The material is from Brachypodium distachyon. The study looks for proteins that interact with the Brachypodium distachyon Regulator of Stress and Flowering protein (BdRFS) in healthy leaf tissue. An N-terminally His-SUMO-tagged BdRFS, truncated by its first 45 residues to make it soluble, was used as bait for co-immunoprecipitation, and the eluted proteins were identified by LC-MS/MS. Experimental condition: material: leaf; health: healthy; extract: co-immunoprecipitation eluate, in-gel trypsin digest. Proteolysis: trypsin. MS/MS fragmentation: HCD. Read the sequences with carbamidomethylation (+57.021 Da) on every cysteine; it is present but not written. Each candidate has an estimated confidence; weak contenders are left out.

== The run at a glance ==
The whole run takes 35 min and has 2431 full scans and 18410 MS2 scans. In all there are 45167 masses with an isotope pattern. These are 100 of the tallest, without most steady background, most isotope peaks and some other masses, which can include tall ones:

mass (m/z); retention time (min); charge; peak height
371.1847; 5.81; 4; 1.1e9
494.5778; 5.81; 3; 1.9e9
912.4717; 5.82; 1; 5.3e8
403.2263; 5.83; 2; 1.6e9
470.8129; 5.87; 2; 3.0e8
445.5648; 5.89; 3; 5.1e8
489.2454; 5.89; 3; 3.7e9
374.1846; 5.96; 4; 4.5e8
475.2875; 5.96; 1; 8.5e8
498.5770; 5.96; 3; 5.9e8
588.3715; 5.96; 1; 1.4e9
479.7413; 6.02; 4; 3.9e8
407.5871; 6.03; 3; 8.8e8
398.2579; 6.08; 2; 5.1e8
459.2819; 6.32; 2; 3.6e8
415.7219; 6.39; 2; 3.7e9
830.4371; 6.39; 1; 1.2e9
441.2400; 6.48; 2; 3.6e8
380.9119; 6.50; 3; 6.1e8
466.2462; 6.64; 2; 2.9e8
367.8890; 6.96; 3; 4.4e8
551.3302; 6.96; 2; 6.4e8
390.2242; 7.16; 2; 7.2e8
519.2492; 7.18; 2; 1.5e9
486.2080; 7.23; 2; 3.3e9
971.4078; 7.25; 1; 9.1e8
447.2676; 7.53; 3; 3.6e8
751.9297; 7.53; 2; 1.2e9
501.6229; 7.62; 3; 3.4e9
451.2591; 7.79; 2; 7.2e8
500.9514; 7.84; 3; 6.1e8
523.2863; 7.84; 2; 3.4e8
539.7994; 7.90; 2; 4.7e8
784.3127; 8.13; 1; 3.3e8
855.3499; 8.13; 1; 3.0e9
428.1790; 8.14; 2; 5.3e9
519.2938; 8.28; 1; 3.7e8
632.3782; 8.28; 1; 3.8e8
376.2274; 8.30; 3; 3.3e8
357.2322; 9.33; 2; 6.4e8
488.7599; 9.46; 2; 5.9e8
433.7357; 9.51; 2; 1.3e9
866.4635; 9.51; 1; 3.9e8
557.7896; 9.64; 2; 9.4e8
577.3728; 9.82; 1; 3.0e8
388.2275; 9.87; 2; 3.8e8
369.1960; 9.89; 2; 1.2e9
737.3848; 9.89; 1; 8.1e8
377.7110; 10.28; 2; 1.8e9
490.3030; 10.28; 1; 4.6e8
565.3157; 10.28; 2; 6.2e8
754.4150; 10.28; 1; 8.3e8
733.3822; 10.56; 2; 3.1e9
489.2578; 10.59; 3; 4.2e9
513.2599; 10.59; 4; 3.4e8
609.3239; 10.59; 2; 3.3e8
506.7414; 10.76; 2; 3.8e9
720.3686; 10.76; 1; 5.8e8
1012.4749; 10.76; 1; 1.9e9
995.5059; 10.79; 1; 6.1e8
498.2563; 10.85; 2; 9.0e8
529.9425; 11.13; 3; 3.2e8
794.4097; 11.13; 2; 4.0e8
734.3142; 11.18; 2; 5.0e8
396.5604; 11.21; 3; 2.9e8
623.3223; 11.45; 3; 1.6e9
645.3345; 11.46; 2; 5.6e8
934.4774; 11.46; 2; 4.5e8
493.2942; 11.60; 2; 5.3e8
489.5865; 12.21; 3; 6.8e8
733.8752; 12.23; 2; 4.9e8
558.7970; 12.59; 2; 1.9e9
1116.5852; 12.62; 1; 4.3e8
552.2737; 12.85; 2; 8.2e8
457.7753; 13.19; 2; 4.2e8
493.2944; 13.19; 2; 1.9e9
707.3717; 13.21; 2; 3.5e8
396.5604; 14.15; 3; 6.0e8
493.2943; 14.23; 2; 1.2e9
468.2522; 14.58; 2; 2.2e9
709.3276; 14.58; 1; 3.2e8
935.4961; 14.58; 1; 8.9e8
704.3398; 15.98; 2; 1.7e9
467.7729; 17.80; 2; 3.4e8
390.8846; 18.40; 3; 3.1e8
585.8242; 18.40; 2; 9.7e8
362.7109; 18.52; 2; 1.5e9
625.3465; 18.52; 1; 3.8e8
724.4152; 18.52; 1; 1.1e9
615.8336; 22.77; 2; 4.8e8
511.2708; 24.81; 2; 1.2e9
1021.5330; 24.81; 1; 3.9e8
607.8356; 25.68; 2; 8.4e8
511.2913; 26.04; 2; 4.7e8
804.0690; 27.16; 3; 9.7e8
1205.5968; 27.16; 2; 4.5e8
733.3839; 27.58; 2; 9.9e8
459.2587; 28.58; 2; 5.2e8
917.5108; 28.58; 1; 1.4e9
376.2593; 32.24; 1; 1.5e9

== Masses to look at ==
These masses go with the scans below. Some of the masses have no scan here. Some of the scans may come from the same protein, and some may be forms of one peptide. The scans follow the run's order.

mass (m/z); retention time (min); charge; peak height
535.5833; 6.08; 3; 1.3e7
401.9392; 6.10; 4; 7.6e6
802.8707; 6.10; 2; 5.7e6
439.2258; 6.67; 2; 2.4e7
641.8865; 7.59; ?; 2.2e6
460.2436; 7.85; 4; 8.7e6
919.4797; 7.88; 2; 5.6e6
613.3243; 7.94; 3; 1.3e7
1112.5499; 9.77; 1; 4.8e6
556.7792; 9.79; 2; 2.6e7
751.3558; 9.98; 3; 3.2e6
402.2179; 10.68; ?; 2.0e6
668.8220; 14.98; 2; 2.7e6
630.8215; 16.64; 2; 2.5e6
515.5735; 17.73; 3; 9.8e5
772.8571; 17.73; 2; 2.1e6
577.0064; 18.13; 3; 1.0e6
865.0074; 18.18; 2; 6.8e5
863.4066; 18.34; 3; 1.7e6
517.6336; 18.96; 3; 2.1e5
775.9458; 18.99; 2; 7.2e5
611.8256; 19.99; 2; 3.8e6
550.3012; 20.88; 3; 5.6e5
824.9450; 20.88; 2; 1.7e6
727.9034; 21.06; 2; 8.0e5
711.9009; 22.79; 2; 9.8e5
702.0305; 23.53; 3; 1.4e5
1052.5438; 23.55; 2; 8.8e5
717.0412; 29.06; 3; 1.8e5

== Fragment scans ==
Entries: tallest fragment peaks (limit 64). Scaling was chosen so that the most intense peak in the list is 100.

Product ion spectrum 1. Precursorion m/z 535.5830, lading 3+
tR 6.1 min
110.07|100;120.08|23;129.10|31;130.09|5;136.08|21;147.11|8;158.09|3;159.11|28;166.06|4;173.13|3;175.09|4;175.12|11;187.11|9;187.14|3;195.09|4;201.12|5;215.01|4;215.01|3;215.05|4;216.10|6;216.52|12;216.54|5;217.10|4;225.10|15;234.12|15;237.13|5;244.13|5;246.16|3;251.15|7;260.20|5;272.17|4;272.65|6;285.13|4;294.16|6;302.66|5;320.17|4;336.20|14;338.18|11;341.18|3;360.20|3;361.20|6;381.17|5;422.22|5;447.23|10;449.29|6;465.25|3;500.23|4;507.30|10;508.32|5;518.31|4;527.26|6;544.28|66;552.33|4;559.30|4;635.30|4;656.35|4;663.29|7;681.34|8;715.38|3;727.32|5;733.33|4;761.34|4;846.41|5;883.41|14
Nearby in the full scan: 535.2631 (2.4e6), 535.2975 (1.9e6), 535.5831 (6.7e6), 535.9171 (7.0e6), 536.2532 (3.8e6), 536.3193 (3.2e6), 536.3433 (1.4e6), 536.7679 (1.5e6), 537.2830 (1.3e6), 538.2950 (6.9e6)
Explained peaks: 175.12 y1, 246.16 y2, 360.20 y3, 447.23 y4, 544.28 y5, 272.65 y5 2+, 681.34 y6, 341.18 y6 2+, 761.34 b6, 381.17 b6 2+, 158.09 y1-NH3, 527.26 y5-NH3, 234.12 a2, 216.10 SQ internal, 225.10 HS internal, 285.13 FH internal, 500.23 FHSQ internal, 110.07 imm H, 120.08 imm F, 136.08 imm Y
Sequence: NFHSQFYHPSNAR [confident]
Source protein: Peptidase M16C associated domain-containing protein (LOC100836872, I1IEX5)

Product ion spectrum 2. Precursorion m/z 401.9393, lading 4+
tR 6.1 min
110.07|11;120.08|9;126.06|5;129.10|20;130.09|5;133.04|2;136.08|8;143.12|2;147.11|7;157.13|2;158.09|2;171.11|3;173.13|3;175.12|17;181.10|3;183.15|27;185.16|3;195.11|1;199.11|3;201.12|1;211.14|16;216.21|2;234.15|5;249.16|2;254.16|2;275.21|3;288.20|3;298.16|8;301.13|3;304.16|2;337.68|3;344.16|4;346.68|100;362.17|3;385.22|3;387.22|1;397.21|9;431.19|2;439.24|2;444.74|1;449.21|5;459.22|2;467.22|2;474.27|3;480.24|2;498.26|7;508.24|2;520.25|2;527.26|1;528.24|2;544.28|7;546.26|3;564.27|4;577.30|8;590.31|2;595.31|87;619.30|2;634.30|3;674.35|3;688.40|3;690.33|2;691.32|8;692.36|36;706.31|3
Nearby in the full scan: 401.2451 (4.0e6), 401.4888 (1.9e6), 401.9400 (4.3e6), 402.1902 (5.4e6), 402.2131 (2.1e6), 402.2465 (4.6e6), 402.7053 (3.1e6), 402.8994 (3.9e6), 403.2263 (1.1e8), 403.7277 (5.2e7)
Explained peaks: 175.12 y1, 544.28 y5, 158.09 y1-NH3, 527.26 y5-NH3, 110.07 imm H, 120.08 imm F, 136.08 imm Y
Sequence: NFHSQFYHPSNAR [possible]
Source protein: Peptidase M16C associated domain-containing protein (LOC100836872, I1IEX5), if the peptide is right

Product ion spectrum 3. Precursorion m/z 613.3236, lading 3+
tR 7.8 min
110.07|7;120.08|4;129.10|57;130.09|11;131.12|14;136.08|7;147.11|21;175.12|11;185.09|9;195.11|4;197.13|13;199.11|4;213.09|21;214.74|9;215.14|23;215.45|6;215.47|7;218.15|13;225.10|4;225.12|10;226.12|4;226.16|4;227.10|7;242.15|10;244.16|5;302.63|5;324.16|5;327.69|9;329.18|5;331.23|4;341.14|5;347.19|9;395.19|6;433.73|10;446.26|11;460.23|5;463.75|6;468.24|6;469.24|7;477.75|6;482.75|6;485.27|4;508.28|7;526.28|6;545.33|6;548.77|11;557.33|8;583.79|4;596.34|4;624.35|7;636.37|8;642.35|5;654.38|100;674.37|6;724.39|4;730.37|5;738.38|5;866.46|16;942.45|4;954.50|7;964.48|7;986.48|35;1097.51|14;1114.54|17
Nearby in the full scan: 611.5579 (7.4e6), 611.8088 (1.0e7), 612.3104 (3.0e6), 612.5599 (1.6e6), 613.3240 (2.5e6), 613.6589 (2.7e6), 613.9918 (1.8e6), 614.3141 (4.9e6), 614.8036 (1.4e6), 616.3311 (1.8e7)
Explained peaks: 147.11 y1, 331.23 y3, 557.33 y5, 654.38 y6, 327.69 y6 2+, 866.46 y8, 433.73 y8 2+, 129.10 y1-H2O, 130.09 y1-NH3, 636.37 y6-H2O, 225.12 b2-H2O, 468.24 b4-H2O, 596.34 b5-H2O, 724.39 b6-H2O, 477.75 b8-H2O 2+, 583.79 b10-H2O 2+, 215.14 a2, 324.16 PPE internal, 395.19 PPEA internal, 508.28 PPEAL internal
Sequence: ELKDKQETPDPPEALK [probable]
Source protein: Peptidase M16C associated domain-containing protein (LOC100836872, I1IEX5)

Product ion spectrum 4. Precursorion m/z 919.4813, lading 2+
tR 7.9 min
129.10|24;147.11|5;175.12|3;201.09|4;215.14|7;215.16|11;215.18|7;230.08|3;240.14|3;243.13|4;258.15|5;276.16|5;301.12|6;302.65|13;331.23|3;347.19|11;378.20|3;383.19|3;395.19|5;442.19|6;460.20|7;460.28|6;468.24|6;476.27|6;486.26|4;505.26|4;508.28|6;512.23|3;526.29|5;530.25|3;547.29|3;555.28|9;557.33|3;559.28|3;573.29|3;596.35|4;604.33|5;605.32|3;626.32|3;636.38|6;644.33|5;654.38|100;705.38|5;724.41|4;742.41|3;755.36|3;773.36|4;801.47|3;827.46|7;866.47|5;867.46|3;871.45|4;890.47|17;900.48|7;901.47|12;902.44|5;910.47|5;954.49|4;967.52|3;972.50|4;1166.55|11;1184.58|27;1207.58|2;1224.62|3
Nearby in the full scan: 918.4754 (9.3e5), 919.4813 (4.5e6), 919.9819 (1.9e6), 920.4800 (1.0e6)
Same neutral mass as scan 3, in a different charge state and at about the same time. Shared peaks include that scan's y1, y3, y5, y6 and y8.
Explained peaks: 147.11 y1, 331.23 y3, 460.28 y4, 557.33 y5, 654.38 y6, 866.47 y8, 967.52 y9, 1224.62 y11, 243.13 b2, 486.26 b4, 742.41 b6, 871.45 b7, 972.50 b8, 1184.58 b10, 129.10 y1-H2O, 636.38 y6-H2O, 1207.58 y11-NH3, 468.24 b4-H2O, 596.35 b5-H2O, 724.41 b6-H2O, 954.49 b8-H2O, 215.14 a2, 910.47 parent-H2O 2+, 201.09 EA internal, 395.19 PPEA internal, 508.28 PPEAL internal
Sequence: ELKDKQETPDPPEALK [confident]
Source protein: Peptidase M16C associated domain-containing protein (LOC100836872, I1IEX5)

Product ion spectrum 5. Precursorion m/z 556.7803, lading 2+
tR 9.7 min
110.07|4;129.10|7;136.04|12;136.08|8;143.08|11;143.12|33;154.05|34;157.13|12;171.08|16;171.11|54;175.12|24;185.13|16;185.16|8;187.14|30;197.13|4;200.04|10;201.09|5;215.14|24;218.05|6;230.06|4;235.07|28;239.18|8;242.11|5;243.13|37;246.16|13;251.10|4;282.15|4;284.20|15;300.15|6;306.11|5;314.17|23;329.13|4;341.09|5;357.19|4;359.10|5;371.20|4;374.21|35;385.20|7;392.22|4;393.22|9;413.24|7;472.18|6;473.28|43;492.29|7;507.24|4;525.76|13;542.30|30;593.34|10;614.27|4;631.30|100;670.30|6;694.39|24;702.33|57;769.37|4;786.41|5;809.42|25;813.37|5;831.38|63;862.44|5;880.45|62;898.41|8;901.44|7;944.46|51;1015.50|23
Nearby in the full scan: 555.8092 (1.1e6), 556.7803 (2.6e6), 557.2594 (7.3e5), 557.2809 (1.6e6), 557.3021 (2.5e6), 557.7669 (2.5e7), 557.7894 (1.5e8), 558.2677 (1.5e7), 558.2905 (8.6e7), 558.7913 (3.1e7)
Explained peaks: 392.22 y4, 507.24 y5, 670.30 y6, 769.37 y7, 898.41 y8, 215.14 b2, 129.10 y1-H2O, 197.13 b2-H2O, 187.14 a2, 136.08 imm Y
Sequence: TLEVYDGTSK [probable]
Source protein: Peptidase M16C associated domain-containing protein (LOC100836872, I1IEX5)

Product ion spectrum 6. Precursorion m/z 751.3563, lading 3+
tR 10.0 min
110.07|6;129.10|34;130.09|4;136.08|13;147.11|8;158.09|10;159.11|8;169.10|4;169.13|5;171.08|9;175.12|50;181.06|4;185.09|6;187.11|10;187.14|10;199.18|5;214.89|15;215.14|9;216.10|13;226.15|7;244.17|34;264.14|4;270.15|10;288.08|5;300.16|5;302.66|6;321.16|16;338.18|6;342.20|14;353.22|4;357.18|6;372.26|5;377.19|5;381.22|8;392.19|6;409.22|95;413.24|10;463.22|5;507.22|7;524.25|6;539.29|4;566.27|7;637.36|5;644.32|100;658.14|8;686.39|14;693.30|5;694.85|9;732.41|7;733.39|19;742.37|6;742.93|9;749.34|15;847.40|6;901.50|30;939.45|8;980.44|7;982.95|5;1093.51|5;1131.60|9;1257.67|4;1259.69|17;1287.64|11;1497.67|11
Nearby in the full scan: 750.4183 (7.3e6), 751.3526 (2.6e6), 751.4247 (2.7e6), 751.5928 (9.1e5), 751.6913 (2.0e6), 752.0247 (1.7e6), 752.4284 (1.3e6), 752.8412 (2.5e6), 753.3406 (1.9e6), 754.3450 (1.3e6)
Explained peaks: 147.11 y1, 409.22 y7 2+, 524.25 y9 2+, 1497.67 y13, 749.34 y13 2+, 847.40 y15 2+, 939.45 y17 2+, 982.95 y18 2+, 187.11 b2, 129.10 y1-H2O, 130.09 y1-NH3, 169.10 b2-H2O, 270.15 b3-H2O, 357.18 b4-H2O, 159.11 a2, 381.22 PSPV internal, 110.07 imm H, 136.08 imm Y
Sequence: VSTSPSPVPHDTDDVHEYAAK [probable]
Source protein: Peptidase M16C associated domain-containing protein (LOC100836872, I1IEX5)

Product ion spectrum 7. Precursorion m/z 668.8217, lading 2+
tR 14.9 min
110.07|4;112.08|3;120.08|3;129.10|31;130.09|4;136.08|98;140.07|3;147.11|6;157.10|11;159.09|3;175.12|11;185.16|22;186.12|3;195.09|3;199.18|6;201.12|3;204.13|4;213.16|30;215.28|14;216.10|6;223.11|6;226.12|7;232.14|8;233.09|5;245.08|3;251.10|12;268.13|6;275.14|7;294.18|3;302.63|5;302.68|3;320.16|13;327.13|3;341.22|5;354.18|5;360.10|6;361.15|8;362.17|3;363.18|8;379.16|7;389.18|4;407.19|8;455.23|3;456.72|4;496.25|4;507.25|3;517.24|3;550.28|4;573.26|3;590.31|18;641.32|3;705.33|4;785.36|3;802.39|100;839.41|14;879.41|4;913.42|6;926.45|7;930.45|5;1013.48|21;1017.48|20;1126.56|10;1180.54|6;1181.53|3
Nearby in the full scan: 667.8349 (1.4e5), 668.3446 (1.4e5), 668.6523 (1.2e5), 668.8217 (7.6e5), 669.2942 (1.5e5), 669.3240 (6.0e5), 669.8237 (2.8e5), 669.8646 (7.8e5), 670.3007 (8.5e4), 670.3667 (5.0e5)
Explained peaks: 175.12 y1, 232.14 y2, 363.18 y3, 590.31 y5, 705.33 y6, 802.39 y7, 930.45 y8, 1017.48 y9, 1180.54 y10, 157.10 b2, 320.16 b3, 407.19 b4, 785.36 y7-NH3, 913.42 y8-NH3, 456.72 y8-H2O 2+, 389.18 b4-H2O, 517.24 b5-H2O, 129.10 a2, 216.10 SQ internal, 223.11 YS-CO internal, 226.12 QP internal, 233.09 YS-H2O internal, 251.10 YS internal, 327.13 PDN internal, 136.08 imm Y
Sequence: GVYSQPDNIMGR [confident]
Source protein: Peptidase M16C associated domain-containing protein (LOC100836872, I1IEX5)

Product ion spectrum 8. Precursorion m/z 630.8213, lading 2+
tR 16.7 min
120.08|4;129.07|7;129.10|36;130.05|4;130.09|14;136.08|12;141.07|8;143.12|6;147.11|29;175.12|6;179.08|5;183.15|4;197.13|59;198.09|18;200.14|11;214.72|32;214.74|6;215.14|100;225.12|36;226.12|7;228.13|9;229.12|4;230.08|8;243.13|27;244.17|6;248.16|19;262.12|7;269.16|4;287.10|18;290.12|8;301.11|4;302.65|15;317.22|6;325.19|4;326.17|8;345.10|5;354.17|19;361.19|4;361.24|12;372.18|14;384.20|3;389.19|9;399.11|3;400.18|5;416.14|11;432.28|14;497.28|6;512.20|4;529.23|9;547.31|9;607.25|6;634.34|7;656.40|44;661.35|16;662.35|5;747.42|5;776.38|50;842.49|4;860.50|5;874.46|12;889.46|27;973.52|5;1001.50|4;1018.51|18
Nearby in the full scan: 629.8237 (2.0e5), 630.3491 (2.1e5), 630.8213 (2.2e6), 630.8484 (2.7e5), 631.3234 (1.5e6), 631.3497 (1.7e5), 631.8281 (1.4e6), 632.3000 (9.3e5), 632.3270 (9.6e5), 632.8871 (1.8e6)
Explained peaks: 147.11 y1, 248.16 y2, 361.24 y3, 432.28 y4, 547.31 y5, 661.35 y6, 776.38 y7, 889.46 y8, 1018.51 y9, 243.13 b2, 372.18 b3, 129.10 y1-H2O, 130.09 y1-NH3, 225.12 b2-H2O, 354.17 b3-H2O, 215.14 a2, 230.08 DN internal, 301.11 NDA internal, 345.10 DND internal, 416.14 DNDA internal
Sequence: ELEIDNDALTK [confident]
Source protein: Peptidase M16C associated domain-containing protein (LOC100836872, I1IEX5)

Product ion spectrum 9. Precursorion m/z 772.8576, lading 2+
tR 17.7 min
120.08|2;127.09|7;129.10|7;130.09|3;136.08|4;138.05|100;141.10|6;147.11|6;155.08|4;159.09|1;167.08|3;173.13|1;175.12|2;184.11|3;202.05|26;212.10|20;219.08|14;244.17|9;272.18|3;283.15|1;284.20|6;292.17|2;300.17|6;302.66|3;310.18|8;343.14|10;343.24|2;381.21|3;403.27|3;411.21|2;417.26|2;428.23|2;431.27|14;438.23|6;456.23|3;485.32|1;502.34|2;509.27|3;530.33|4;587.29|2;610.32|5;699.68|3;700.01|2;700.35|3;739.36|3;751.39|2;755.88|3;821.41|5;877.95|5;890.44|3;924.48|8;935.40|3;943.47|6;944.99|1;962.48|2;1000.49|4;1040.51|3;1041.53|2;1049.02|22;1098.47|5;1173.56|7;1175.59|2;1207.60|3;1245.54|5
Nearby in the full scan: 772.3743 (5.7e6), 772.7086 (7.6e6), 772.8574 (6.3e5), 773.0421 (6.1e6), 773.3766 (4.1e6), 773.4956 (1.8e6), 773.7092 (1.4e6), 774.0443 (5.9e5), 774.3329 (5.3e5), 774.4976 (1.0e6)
Explained peaks: 175.12 y1, 935.40 y8, 1098.47 y9, 1245.54 y10, 300.17 b2, 272.18 a2, 120.08 imm F, 136.08 imm Y, 159.09 imm W
Sequence: IWFYGDDDTKER [probable]
Source protein: Peptidase M16C associated domain-containing protein (LOC100836872, I1IEX5)
Apparently also in the isolation window: AM[+15.9949]PNMLMFRPADGKETAGAYK, charge 3, m/z 772.38; its peaks: 147.11 y1, 219.08 b2, 310.18 y2, 381.21 y3, 438.23 y4, 509.27 y5, 610.32 y6, 739.36 y7, 924.48 y9, 1207.60 y12

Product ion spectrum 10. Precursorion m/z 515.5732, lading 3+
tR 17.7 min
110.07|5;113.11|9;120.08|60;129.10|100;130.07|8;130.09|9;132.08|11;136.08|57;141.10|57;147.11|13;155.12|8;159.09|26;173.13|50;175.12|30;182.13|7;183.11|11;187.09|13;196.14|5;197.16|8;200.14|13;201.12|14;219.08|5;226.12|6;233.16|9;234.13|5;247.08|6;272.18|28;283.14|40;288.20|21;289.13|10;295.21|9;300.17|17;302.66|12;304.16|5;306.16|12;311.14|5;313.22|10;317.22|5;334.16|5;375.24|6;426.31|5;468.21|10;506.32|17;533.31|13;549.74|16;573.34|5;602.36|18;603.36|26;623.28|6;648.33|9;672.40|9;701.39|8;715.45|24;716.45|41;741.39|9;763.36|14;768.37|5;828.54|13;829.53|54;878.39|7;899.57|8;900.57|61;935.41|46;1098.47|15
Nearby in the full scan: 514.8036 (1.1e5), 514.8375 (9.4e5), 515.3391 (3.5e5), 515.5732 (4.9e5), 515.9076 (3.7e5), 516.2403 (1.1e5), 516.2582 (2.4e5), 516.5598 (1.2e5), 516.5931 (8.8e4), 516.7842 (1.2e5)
Same neutral mass as scan 9, in a different charge state and at about the same time. Shared peaks include scan 9's b2, y1, y8 and y9.
Explained peaks: 175.12 y1, 304.16 y2, 533.31 y4, 648.33 y5, 763.36 y6, 878.39 y7, 935.41 y8, 468.21 y8 2+, 1098.47 y9, 549.74 y9 2+, 623.28 y10 2+, 300.17 b2, 272.18 a2, 120.08 imm F, 136.08 imm Y, 159.09 imm W
Sequence: IWFYGDDDTKER [confident]
Source protein: Peptidase M16C associated domain-containing protein (LOC100836872, I1IEX5)
Apparently also in the isolation window: KAILNLSLR, charge 2, m/z 514.34; its peaks: 200.14 b2, 288.20 y2, 313.22 b3, 375.24 y3, 426.31 b4, 602.36 y5, 715.45 y6, 828.54 y7, 899.57 y8

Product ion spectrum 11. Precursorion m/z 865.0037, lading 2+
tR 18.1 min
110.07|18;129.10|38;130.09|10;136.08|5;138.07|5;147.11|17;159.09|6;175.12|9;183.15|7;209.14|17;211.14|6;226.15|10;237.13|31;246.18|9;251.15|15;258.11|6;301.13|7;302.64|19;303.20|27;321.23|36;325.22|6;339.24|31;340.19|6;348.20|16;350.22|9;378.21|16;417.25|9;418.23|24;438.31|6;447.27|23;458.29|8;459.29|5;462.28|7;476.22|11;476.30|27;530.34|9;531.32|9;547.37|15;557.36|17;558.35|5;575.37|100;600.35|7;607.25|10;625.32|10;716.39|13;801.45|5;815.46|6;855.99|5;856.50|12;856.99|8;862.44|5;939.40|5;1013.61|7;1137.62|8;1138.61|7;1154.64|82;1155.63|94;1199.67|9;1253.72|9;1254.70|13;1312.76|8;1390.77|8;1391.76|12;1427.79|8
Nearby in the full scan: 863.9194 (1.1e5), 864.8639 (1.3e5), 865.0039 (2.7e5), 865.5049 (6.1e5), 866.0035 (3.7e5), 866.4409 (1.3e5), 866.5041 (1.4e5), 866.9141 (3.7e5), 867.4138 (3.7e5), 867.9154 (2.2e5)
Explained peaks: 147.11 y1, 246.18 y2, 303.20 y3, 417.25 y4, 530.34 y5, 716.39 y7, 815.46 y8, 1154.64 y11, 1253.72 y12, 1390.77 y13, 226.15 b2, 339.24 b3, 476.30 b4, 575.37 b5, 1013.61 b9, 1199.67 b11, 600.35 b11 2+, 1312.76 b12, 129.10 y1-H2O, 130.09 y1-NH3, 1137.62 y11-NH3, 321.23 b3-H2O, 458.29 b4-H2O, 557.36 b5-H2O, 547.37 a5, 855.99 parent-H2O 2+, 183.15 PI-CO internal, 209.14 HV-CO internal, 211.14 PI internal, 237.13 HV internal, 251.15 IH internal, 340.19 PIE internal, 348.20 PIH internal, 350.22 IHV internal, 447.27 PIHV internal, 625.32 PIEVGE internal, 110.07 imm H, 1391.76 y13 iso1
Sequence: KPIHVPIEVGEINGVK [confident]
Source protein: Peptidase M16C associated domain-containing protein (LOC100836872, I1IEX5)

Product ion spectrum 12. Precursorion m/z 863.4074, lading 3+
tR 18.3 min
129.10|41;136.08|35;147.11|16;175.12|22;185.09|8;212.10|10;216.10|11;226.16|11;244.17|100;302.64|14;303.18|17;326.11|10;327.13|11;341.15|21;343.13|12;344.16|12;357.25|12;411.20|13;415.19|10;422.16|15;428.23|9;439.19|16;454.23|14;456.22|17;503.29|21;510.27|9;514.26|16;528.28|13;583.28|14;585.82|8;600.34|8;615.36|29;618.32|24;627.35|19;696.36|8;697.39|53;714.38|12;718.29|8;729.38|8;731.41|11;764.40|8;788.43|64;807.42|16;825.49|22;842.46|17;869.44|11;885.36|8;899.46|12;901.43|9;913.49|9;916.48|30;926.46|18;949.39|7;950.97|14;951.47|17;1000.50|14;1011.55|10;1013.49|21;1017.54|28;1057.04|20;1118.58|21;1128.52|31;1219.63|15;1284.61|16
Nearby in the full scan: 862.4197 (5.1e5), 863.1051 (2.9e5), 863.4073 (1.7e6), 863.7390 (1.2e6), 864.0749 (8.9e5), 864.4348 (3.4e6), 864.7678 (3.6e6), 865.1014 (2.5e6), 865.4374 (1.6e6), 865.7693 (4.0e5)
Explained peaks: 147.11 y1, 244.17 y2, 357.25 y3, 600.34 y5, 697.39 y6, 869.44 y8, 1013.49 y10, 1128.52 y11, 1284.61 y13, 514.26 b5, 627.35 b6, 714.38 b7, 926.46 b9, 129.10 y1-H2O, 226.16 y2-H2O, 696.36 b7-H2O, 327.13 PDN internal, 341.15 PNE internal, 344.16 SQQ internal, 415.19 SQQA internal, 454.23 PNEI internal, 136.08 imm Y
Sequence: VSQQALSPDNTYGVDSGGDPNEIPK [confident]
Source protein: Peptidase M16C associated domain-containing protein (LOC100836872, I1IEX5)

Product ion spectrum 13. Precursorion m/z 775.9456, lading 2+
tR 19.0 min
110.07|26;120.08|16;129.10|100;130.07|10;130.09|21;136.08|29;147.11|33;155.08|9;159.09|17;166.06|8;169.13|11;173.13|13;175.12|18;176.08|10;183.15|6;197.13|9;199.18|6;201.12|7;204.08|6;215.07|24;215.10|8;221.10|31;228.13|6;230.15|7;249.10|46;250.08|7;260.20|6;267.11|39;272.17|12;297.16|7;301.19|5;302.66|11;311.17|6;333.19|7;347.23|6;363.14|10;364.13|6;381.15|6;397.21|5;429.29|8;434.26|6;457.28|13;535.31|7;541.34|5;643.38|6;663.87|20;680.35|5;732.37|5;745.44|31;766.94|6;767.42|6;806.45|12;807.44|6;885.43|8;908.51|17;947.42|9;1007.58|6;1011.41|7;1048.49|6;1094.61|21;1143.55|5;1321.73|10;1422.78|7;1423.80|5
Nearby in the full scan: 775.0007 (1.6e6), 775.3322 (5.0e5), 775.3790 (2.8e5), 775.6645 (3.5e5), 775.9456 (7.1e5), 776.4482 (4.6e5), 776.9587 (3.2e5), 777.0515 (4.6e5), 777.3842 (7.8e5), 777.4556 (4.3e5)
Explained peaks: 147.11 y1, 260.20 y2, 347.23 y3, 434.26 y4, 535.31 y5, 745.44 y7, 908.51 y8, 1007.58 y9, 1094.61 y10, 1321.73 y13, 1422.78 y14, 230.15 b2, 457.28 b5, 643.38 b7, 806.45 b8, 129.10 y1-H2O, 130.09 y1-NH3, 429.29 a5, 766.94 parent-H2O 2+, 767.42 parent-NH3 2+, 228.13 GGI internal, 136.08 imm Y
Sequence: KTGGISVYPLTSSIK [confident]
Source protein: Peptidase M16C associated domain-containing protein (LOC100836872, I1IEX5)

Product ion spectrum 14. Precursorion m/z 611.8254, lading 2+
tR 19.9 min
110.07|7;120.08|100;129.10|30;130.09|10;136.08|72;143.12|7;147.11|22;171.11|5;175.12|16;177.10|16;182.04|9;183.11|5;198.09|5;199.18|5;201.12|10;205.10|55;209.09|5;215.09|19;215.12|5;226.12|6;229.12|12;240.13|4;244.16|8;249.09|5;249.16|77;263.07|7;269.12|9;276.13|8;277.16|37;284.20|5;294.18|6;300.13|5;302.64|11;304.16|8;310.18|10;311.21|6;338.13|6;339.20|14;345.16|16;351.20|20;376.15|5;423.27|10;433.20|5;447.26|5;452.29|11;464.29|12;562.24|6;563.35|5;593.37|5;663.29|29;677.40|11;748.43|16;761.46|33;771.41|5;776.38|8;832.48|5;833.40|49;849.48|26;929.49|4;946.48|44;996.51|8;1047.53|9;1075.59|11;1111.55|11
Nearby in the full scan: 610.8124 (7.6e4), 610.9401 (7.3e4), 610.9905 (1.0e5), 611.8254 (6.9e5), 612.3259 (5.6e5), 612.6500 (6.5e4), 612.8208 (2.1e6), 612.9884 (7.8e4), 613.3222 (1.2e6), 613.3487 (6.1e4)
Explained peaks: 175.12 y1, 304.16 y2, 433.20 y3, 562.24 y4, 663.29 y5, 776.38 y6, 833.40 y7, 946.48 y8, 277.16 b2, 447.26 b4, 249.16 a2, 284.20 LLG internal, 136.08 imm Y
Sequence: YLLGITEEER [probable]
Source protein: Peptidase M16C associated domain-containing protein (LOC100836872, I1IEX5)

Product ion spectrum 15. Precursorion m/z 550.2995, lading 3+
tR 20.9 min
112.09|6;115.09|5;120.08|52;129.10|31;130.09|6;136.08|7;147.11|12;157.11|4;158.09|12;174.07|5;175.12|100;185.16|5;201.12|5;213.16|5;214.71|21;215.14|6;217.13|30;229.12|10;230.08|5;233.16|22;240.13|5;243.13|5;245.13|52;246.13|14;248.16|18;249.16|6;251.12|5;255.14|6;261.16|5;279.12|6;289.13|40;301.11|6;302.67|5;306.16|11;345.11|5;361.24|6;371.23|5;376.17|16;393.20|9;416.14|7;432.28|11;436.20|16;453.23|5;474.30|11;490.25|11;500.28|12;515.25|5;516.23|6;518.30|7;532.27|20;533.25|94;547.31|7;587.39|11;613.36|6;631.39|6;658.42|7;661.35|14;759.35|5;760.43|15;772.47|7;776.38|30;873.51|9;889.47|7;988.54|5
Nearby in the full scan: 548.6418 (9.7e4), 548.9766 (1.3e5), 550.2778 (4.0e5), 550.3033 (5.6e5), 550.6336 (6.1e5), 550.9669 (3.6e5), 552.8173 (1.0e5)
Relative to scan 8, this peptide measures about 388.25 Da heavier. Recurring here: that scan's y1, y2, y3, y4, y5, y6, y7 and y8. Moved by the same mass: that scan's b2 to 631.39 (b5 here), b3 to 760.43 (b6 here).
Explained peaks: 147.11 y1, 248.16 y2, 361.24 y3, 432.28 y4, 547.31 y5, 661.35 y6, 776.38 y7, 889.47 y8, 261.16 b2, 518.30 b4, 631.39 b5, 760.43 b6, 873.51 b7, 988.54 b8, 129.10 y1-H2O, 130.09 y1-NH3, 759.35 y7-NH3, 233.16 a2, 301.11 NDA internal, 345.11 DND internal, 371.23 LKE internal, 416.14 DNDA internal, 500.28 KELE internal, 120.08 imm F
Sequence: FLKELEIDNDALTK [confident]
Source protein: Peptidase M16C associated domain-containing protein (LOC100836872, I1IEX5)

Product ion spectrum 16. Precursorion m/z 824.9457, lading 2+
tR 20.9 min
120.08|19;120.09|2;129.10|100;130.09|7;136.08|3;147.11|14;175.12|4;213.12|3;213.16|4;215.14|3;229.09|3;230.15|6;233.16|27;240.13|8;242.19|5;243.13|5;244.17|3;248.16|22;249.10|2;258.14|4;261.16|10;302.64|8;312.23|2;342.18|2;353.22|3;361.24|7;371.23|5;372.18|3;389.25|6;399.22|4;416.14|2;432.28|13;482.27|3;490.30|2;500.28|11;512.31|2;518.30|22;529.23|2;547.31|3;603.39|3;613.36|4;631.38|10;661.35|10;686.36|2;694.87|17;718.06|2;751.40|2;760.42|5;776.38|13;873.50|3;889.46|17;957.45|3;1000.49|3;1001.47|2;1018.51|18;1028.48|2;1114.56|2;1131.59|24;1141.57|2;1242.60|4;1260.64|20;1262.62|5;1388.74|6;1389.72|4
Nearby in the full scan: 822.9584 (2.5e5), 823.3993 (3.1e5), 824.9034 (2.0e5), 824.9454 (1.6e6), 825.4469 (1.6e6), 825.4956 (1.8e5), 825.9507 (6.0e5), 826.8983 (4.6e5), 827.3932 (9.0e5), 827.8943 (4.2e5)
Same neutral mass as scan 15, in a different charge state and at about the same time. Shared peaks include scan 15's y1, y2, y3, y4, y5, y6, y7 and y8.
Explained peaks: 147.11 y1, 248.16 y2, 361.24 y3, 432.28 y4, 547.31 y5, 661.35 y6, 776.38 y7, 889.46 y8, 1018.51 y9, 1131.59 y10, 1260.64 y11, 1388.74 y12, 694.87 y12 2+, 751.40 y13 2+, 261.16 b2, 389.25 b3, 518.30 b4, 631.38 b5, 760.42 b6, 873.50 b7, 129.10 y1-H2O, 130.09 y1-NH3, 230.15 y2-H2O, 1000.49 y9-H2O, 1001.47 y9-NH3, 1114.56 y10-NH3, 500.28 b4-H2O, 233.16 a2, 490.30 a4, 603.39 a5, 215.14 LT internal, 240.13 KE-H2O internal, 242.19 LK internal, 243.13 EL internal, 258.14 KE internal, 353.22 LKE-H2O internal, 371.23 LKE internal, 372.18 ELE internal, 416.14 DNDA internal, 120.08 imm F
Sequence: FLKELEIDNDALTK [confident]
Source protein: Peptidase M16C associated domain-containing protein (LOC100836872, I1IEX5)

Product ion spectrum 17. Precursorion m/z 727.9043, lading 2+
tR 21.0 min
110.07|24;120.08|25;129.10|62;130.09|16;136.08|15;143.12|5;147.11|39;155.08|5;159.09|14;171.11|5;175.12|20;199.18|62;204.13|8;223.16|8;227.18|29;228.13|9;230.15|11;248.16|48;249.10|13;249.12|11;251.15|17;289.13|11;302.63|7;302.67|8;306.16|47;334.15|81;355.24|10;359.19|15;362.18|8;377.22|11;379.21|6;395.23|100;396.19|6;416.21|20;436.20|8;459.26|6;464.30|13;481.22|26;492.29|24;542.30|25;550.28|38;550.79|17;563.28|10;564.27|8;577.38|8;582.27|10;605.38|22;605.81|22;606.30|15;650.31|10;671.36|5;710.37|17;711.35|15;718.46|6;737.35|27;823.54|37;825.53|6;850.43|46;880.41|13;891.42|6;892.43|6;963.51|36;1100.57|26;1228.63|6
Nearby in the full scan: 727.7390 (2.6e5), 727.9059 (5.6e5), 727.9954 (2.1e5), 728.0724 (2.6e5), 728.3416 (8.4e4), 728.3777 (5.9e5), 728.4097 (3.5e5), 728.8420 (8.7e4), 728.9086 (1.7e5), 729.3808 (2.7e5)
Explained peaks: 147.11 y1, 359.19 y3, 416.21 y4, 563.28 y5, 650.31 y6, 737.35 y7, 850.43 y8, 963.51 y9, 1100.57 y10, 550.79 y10 2+, 1228.63 y11, 671.36 y12 2+, 227.18 b2, 355.24 b3, 492.29 b4, 605.38 b5, 718.46 b6, 129.10 y1-H2O, 130.09 y1-NH3, 605.81 y11-H2O 2+, 606.30 y11-NH3 2+, 199.18 a2, 464.30 a4, 577.38 a5, 379.21 LQH internal, 110.07 imm H, 120.08 imm F
Sequence: LLQHIISSFGPDK [confident]
Source protein: 3-hydroxyisobutyryl-CoA hydrolase (LOC100823548, I1GXN4)

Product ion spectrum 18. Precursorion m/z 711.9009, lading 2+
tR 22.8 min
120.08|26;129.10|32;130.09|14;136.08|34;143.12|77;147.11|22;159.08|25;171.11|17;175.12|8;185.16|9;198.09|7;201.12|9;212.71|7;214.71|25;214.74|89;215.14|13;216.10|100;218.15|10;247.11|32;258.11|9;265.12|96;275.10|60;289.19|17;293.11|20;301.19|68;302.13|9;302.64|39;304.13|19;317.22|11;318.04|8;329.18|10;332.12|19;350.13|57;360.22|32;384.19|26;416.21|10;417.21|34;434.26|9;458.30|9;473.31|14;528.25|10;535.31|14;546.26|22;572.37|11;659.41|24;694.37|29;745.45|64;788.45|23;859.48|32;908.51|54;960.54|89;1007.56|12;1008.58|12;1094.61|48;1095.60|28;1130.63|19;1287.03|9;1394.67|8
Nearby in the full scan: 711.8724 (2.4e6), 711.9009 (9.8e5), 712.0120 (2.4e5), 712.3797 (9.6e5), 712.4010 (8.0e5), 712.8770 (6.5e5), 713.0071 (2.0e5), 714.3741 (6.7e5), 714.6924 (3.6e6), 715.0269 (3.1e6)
Relative to scan 13, the neutral mass is about 128.09 Da lighter. Shared peaks include that scan's y1, y4, y5, y7, y8, y9 and y10. Moved by the same mass: that scan's b5 to 329.18 (b4 here).
Explained peaks: 147.11 y1, 434.26 y4, 535.31 y5, 745.45 y7, 908.51 y8, 1007.56 y9, 1094.61 y10, 159.08 b2, 216.10 b3, 329.18 b4, 416.21 b5, 129.10 y1-H2O, 130.09 y1-NH3, 198.09 b3-H2O, 301.19 a4, 136.08 imm Y
Sequence: TGGISVYPLTSSIK [confident]
Source protein: Peptidase M16C associated domain-containing protein (LOC100836872, I1IEX5)
Apparently also in the isolation window: EYGITAESVIAAAK, charge 2, m/z 711.88; its peaks: 218.15 y2, 289.19 y3, 293.11 b2, 350.13 b3, 360.22 y4, 473.31 y5, 572.37 y6, 659.41 y7, 788.45 y8, 859.48 y9, 960.54 y10

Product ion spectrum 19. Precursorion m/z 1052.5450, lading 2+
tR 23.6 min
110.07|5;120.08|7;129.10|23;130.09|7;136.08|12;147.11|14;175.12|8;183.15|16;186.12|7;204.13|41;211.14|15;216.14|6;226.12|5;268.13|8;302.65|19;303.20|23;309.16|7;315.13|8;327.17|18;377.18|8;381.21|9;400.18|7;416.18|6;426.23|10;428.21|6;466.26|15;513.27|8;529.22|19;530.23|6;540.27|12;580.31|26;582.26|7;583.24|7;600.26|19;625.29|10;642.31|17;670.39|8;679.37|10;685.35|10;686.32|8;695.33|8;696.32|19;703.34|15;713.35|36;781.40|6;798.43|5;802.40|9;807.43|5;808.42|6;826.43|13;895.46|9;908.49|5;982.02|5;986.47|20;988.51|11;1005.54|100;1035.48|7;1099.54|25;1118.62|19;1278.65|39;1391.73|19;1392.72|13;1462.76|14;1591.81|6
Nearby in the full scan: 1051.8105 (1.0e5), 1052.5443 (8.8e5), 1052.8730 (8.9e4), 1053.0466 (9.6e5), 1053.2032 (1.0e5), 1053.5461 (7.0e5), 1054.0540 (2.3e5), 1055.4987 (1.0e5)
Explained peaks: 147.11 y1, 204.13 y2, 303.20 y3, 466.26 y4, 580.31 y5, 679.37 y6, 807.43 y7, 908.49 y8, 1005.54 y9, 1118.62 y10, 1278.65 y11, 1391.73 y12, 1462.76 y13, 1591.81 y14, 211.14 b2, 513.27 b5, 642.31 b6, 713.35 b7, 826.43 b8, 986.47 b9, 1099.54 b10, 129.10 y1-H2O, 130.09 y1-NH3, 186.12 y2-H2O, 988.51 y9-NH3, 381.21 b4-H2O, 625.29 b6-NH3, 695.33 b7-H2O, 696.32 b7-NH3, 808.42 b8-H2O, 183.15 a2, 685.35 a7, 798.43 a8, 309.16 PTQ-H2O internal, 315.13 NEA internal, 327.17 PTQ internal, 377.18 VNY internal, 400.18 PSTN internal, 416.18 TNEA internal, 426.23 PTQV internal, 428.21 NEAI internal, 529.22 PSTNE internal, 540.27 PTQVN internal, 600.26 PSTNEA internal, 703.34 PTQVNY internal, 136.08 imm Y
Sequence: LPSTNEAICIPTQVNYVGK [confident]
Source protein: Peptidase M16C associated domain-containing protein (LOC100836872, I1IEX5)

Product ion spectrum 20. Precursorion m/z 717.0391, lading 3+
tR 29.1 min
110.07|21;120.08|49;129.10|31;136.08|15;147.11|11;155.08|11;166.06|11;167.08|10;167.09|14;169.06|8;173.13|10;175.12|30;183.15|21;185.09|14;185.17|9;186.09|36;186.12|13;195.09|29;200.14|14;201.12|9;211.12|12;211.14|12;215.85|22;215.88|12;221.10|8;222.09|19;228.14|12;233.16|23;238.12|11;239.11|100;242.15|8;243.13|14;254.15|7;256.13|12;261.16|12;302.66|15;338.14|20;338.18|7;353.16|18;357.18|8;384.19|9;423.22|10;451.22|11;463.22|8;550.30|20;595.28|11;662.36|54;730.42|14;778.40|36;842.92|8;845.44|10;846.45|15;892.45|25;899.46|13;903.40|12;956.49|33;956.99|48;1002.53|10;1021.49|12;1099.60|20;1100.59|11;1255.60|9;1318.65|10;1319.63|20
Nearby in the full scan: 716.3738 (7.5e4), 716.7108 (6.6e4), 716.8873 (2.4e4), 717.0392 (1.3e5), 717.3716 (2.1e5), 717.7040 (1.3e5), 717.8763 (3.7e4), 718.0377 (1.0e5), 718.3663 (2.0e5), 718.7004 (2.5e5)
Explained peaks: 175.12 y1, 662.36 y5, 892.45 y7, 1021.49 y8, 1318.65 y11, 261.16 b2, 463.22 b4, 233.16 a2, 238.12 PSA-H2O internal, 256.13 PSA internal, 120.08 imm F
Sequence: FLDSLPSAPSLETEPW[+3.9949]LSR [unlikely]
Source protein: Peptidase M16C associated domain-containing protein (LOC100836872, I1IEX5), if the peptide is right

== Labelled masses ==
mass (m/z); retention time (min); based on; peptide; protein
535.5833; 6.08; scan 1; NFHSQFYHPSNAR; Peptidase M16C associated domain-containing protein (I1IEX5)
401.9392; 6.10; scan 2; NFHSQFYHPSNAR (uncertain); Peptidase M16C associated domain-containing protein (I1IEX5), if the peptide is right
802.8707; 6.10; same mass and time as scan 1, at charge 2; NFHSQFYHPSNAR; Peptidase M16C associated domain-containing protein (I1IEX5)
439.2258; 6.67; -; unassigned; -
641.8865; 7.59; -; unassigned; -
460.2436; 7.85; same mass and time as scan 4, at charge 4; ELKDKQETPDPPEALK; Peptidase M16C associated domain-containing protein (I1IEX5)
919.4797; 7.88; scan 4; ELKDKQETPDPPEALK; Peptidase M16C associated domain-containing protein (I1IEX5)
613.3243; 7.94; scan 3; ELKDKQETPDPPEALK; Peptidase M16C associated domain-containing protein (I1IEX5)
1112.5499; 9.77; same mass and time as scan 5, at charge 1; TLEVYDGTSK; Peptidase M16C associated domain-containing protein (I1IEX5)
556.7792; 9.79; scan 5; TLEVYDGTSK; Peptidase M16C associated domain-containing protein (I1IEX5)
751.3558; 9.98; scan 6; VSTSPSPVPHDTDDVHEYAAK; Peptidase M16C associated domain-containing protein (I1IEX5)
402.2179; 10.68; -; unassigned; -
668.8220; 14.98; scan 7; GVYSQPDNIMGR; Peptidase M16C associated domain-containing protein (I1IEX5)
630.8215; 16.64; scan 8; ELEIDNDALTK; Peptidase M16C associated domain-containing protein (I1IEX5)
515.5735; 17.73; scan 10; IWFYGDDDTKER; Peptidase M16C associated domain-containing protein (I1IEX5)
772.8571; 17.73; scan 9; IWFYGDDDTKER; Peptidase M16C associated domain-containing protein (I1IEX5)
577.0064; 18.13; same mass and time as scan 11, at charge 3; KPIHVPIEVGEINGVK; Peptidase M16C associated domain-containing protein (I1IEX5)
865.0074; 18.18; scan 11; KPIHVPIEVGEINGVK; Peptidase M16C associated domain-containing protein (I1IEX5)
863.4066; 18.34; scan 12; VSQQALSPDNTYGVDSGGDPNEIPK; Peptidase M16C associated domain-containing protein (I1IEX5)
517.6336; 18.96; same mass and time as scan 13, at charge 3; KTGGISVYPLTSSIK; Peptidase M16C associated domain-containing protein (I1IEX5)
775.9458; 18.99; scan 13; KTGGISVYPLTSSIK; Peptidase M16C associated domain-containing protein (I1IEX5)
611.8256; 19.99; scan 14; YLLGITEEER; Peptidase M16C associated domain-containing protein (I1IEX5)
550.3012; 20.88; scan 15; FLKELEIDNDALTK; Peptidase M16C associated domain-containing protein (I1IEX5)
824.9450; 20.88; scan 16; FLKELEIDNDALTK; Peptidase M16C associated domain-containing protein (I1IEX5)
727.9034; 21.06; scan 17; LLQHIISSFGPDK; 3-hydroxyisobutyryl-CoA hydrolase (I1GXN4)
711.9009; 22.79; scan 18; TGGISVYPLTSSIK; Peptidase M16C associated domain-containing protein (I1IEX5)
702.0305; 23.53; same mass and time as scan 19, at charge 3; LPSTNEAICIPTQVNYVGK; Peptidase M16C associated domain-containing protein (I1IEX5)
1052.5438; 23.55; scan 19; LPSTNEAICIPTQVNYVGK; Peptidase M16C associated domain-containing protein (I1IEX5)
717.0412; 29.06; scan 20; FLDSLPSAPSLETEPW[+3.9949]LSR (only a guess); Peptidase M16C associated domain-containing protein (I1IEX5), if the peptide is right

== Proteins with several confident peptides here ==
- Scans 1, 3, 4, 5, 6, 7, 8, 9, 10, 11, 12, 13, 14, 15, 16, 18 and 19: 14 peptides of Peptidase M16C associated domain-containing protein (LOC100836872, I1IEX5). These scans cover residues 87-107, 268-304, 312-336, 608-623, 636-651, 709-723, 886-904, 968-991 and 1017-1026 of its 1083 residues. Scans 2 and 20 may belong here too.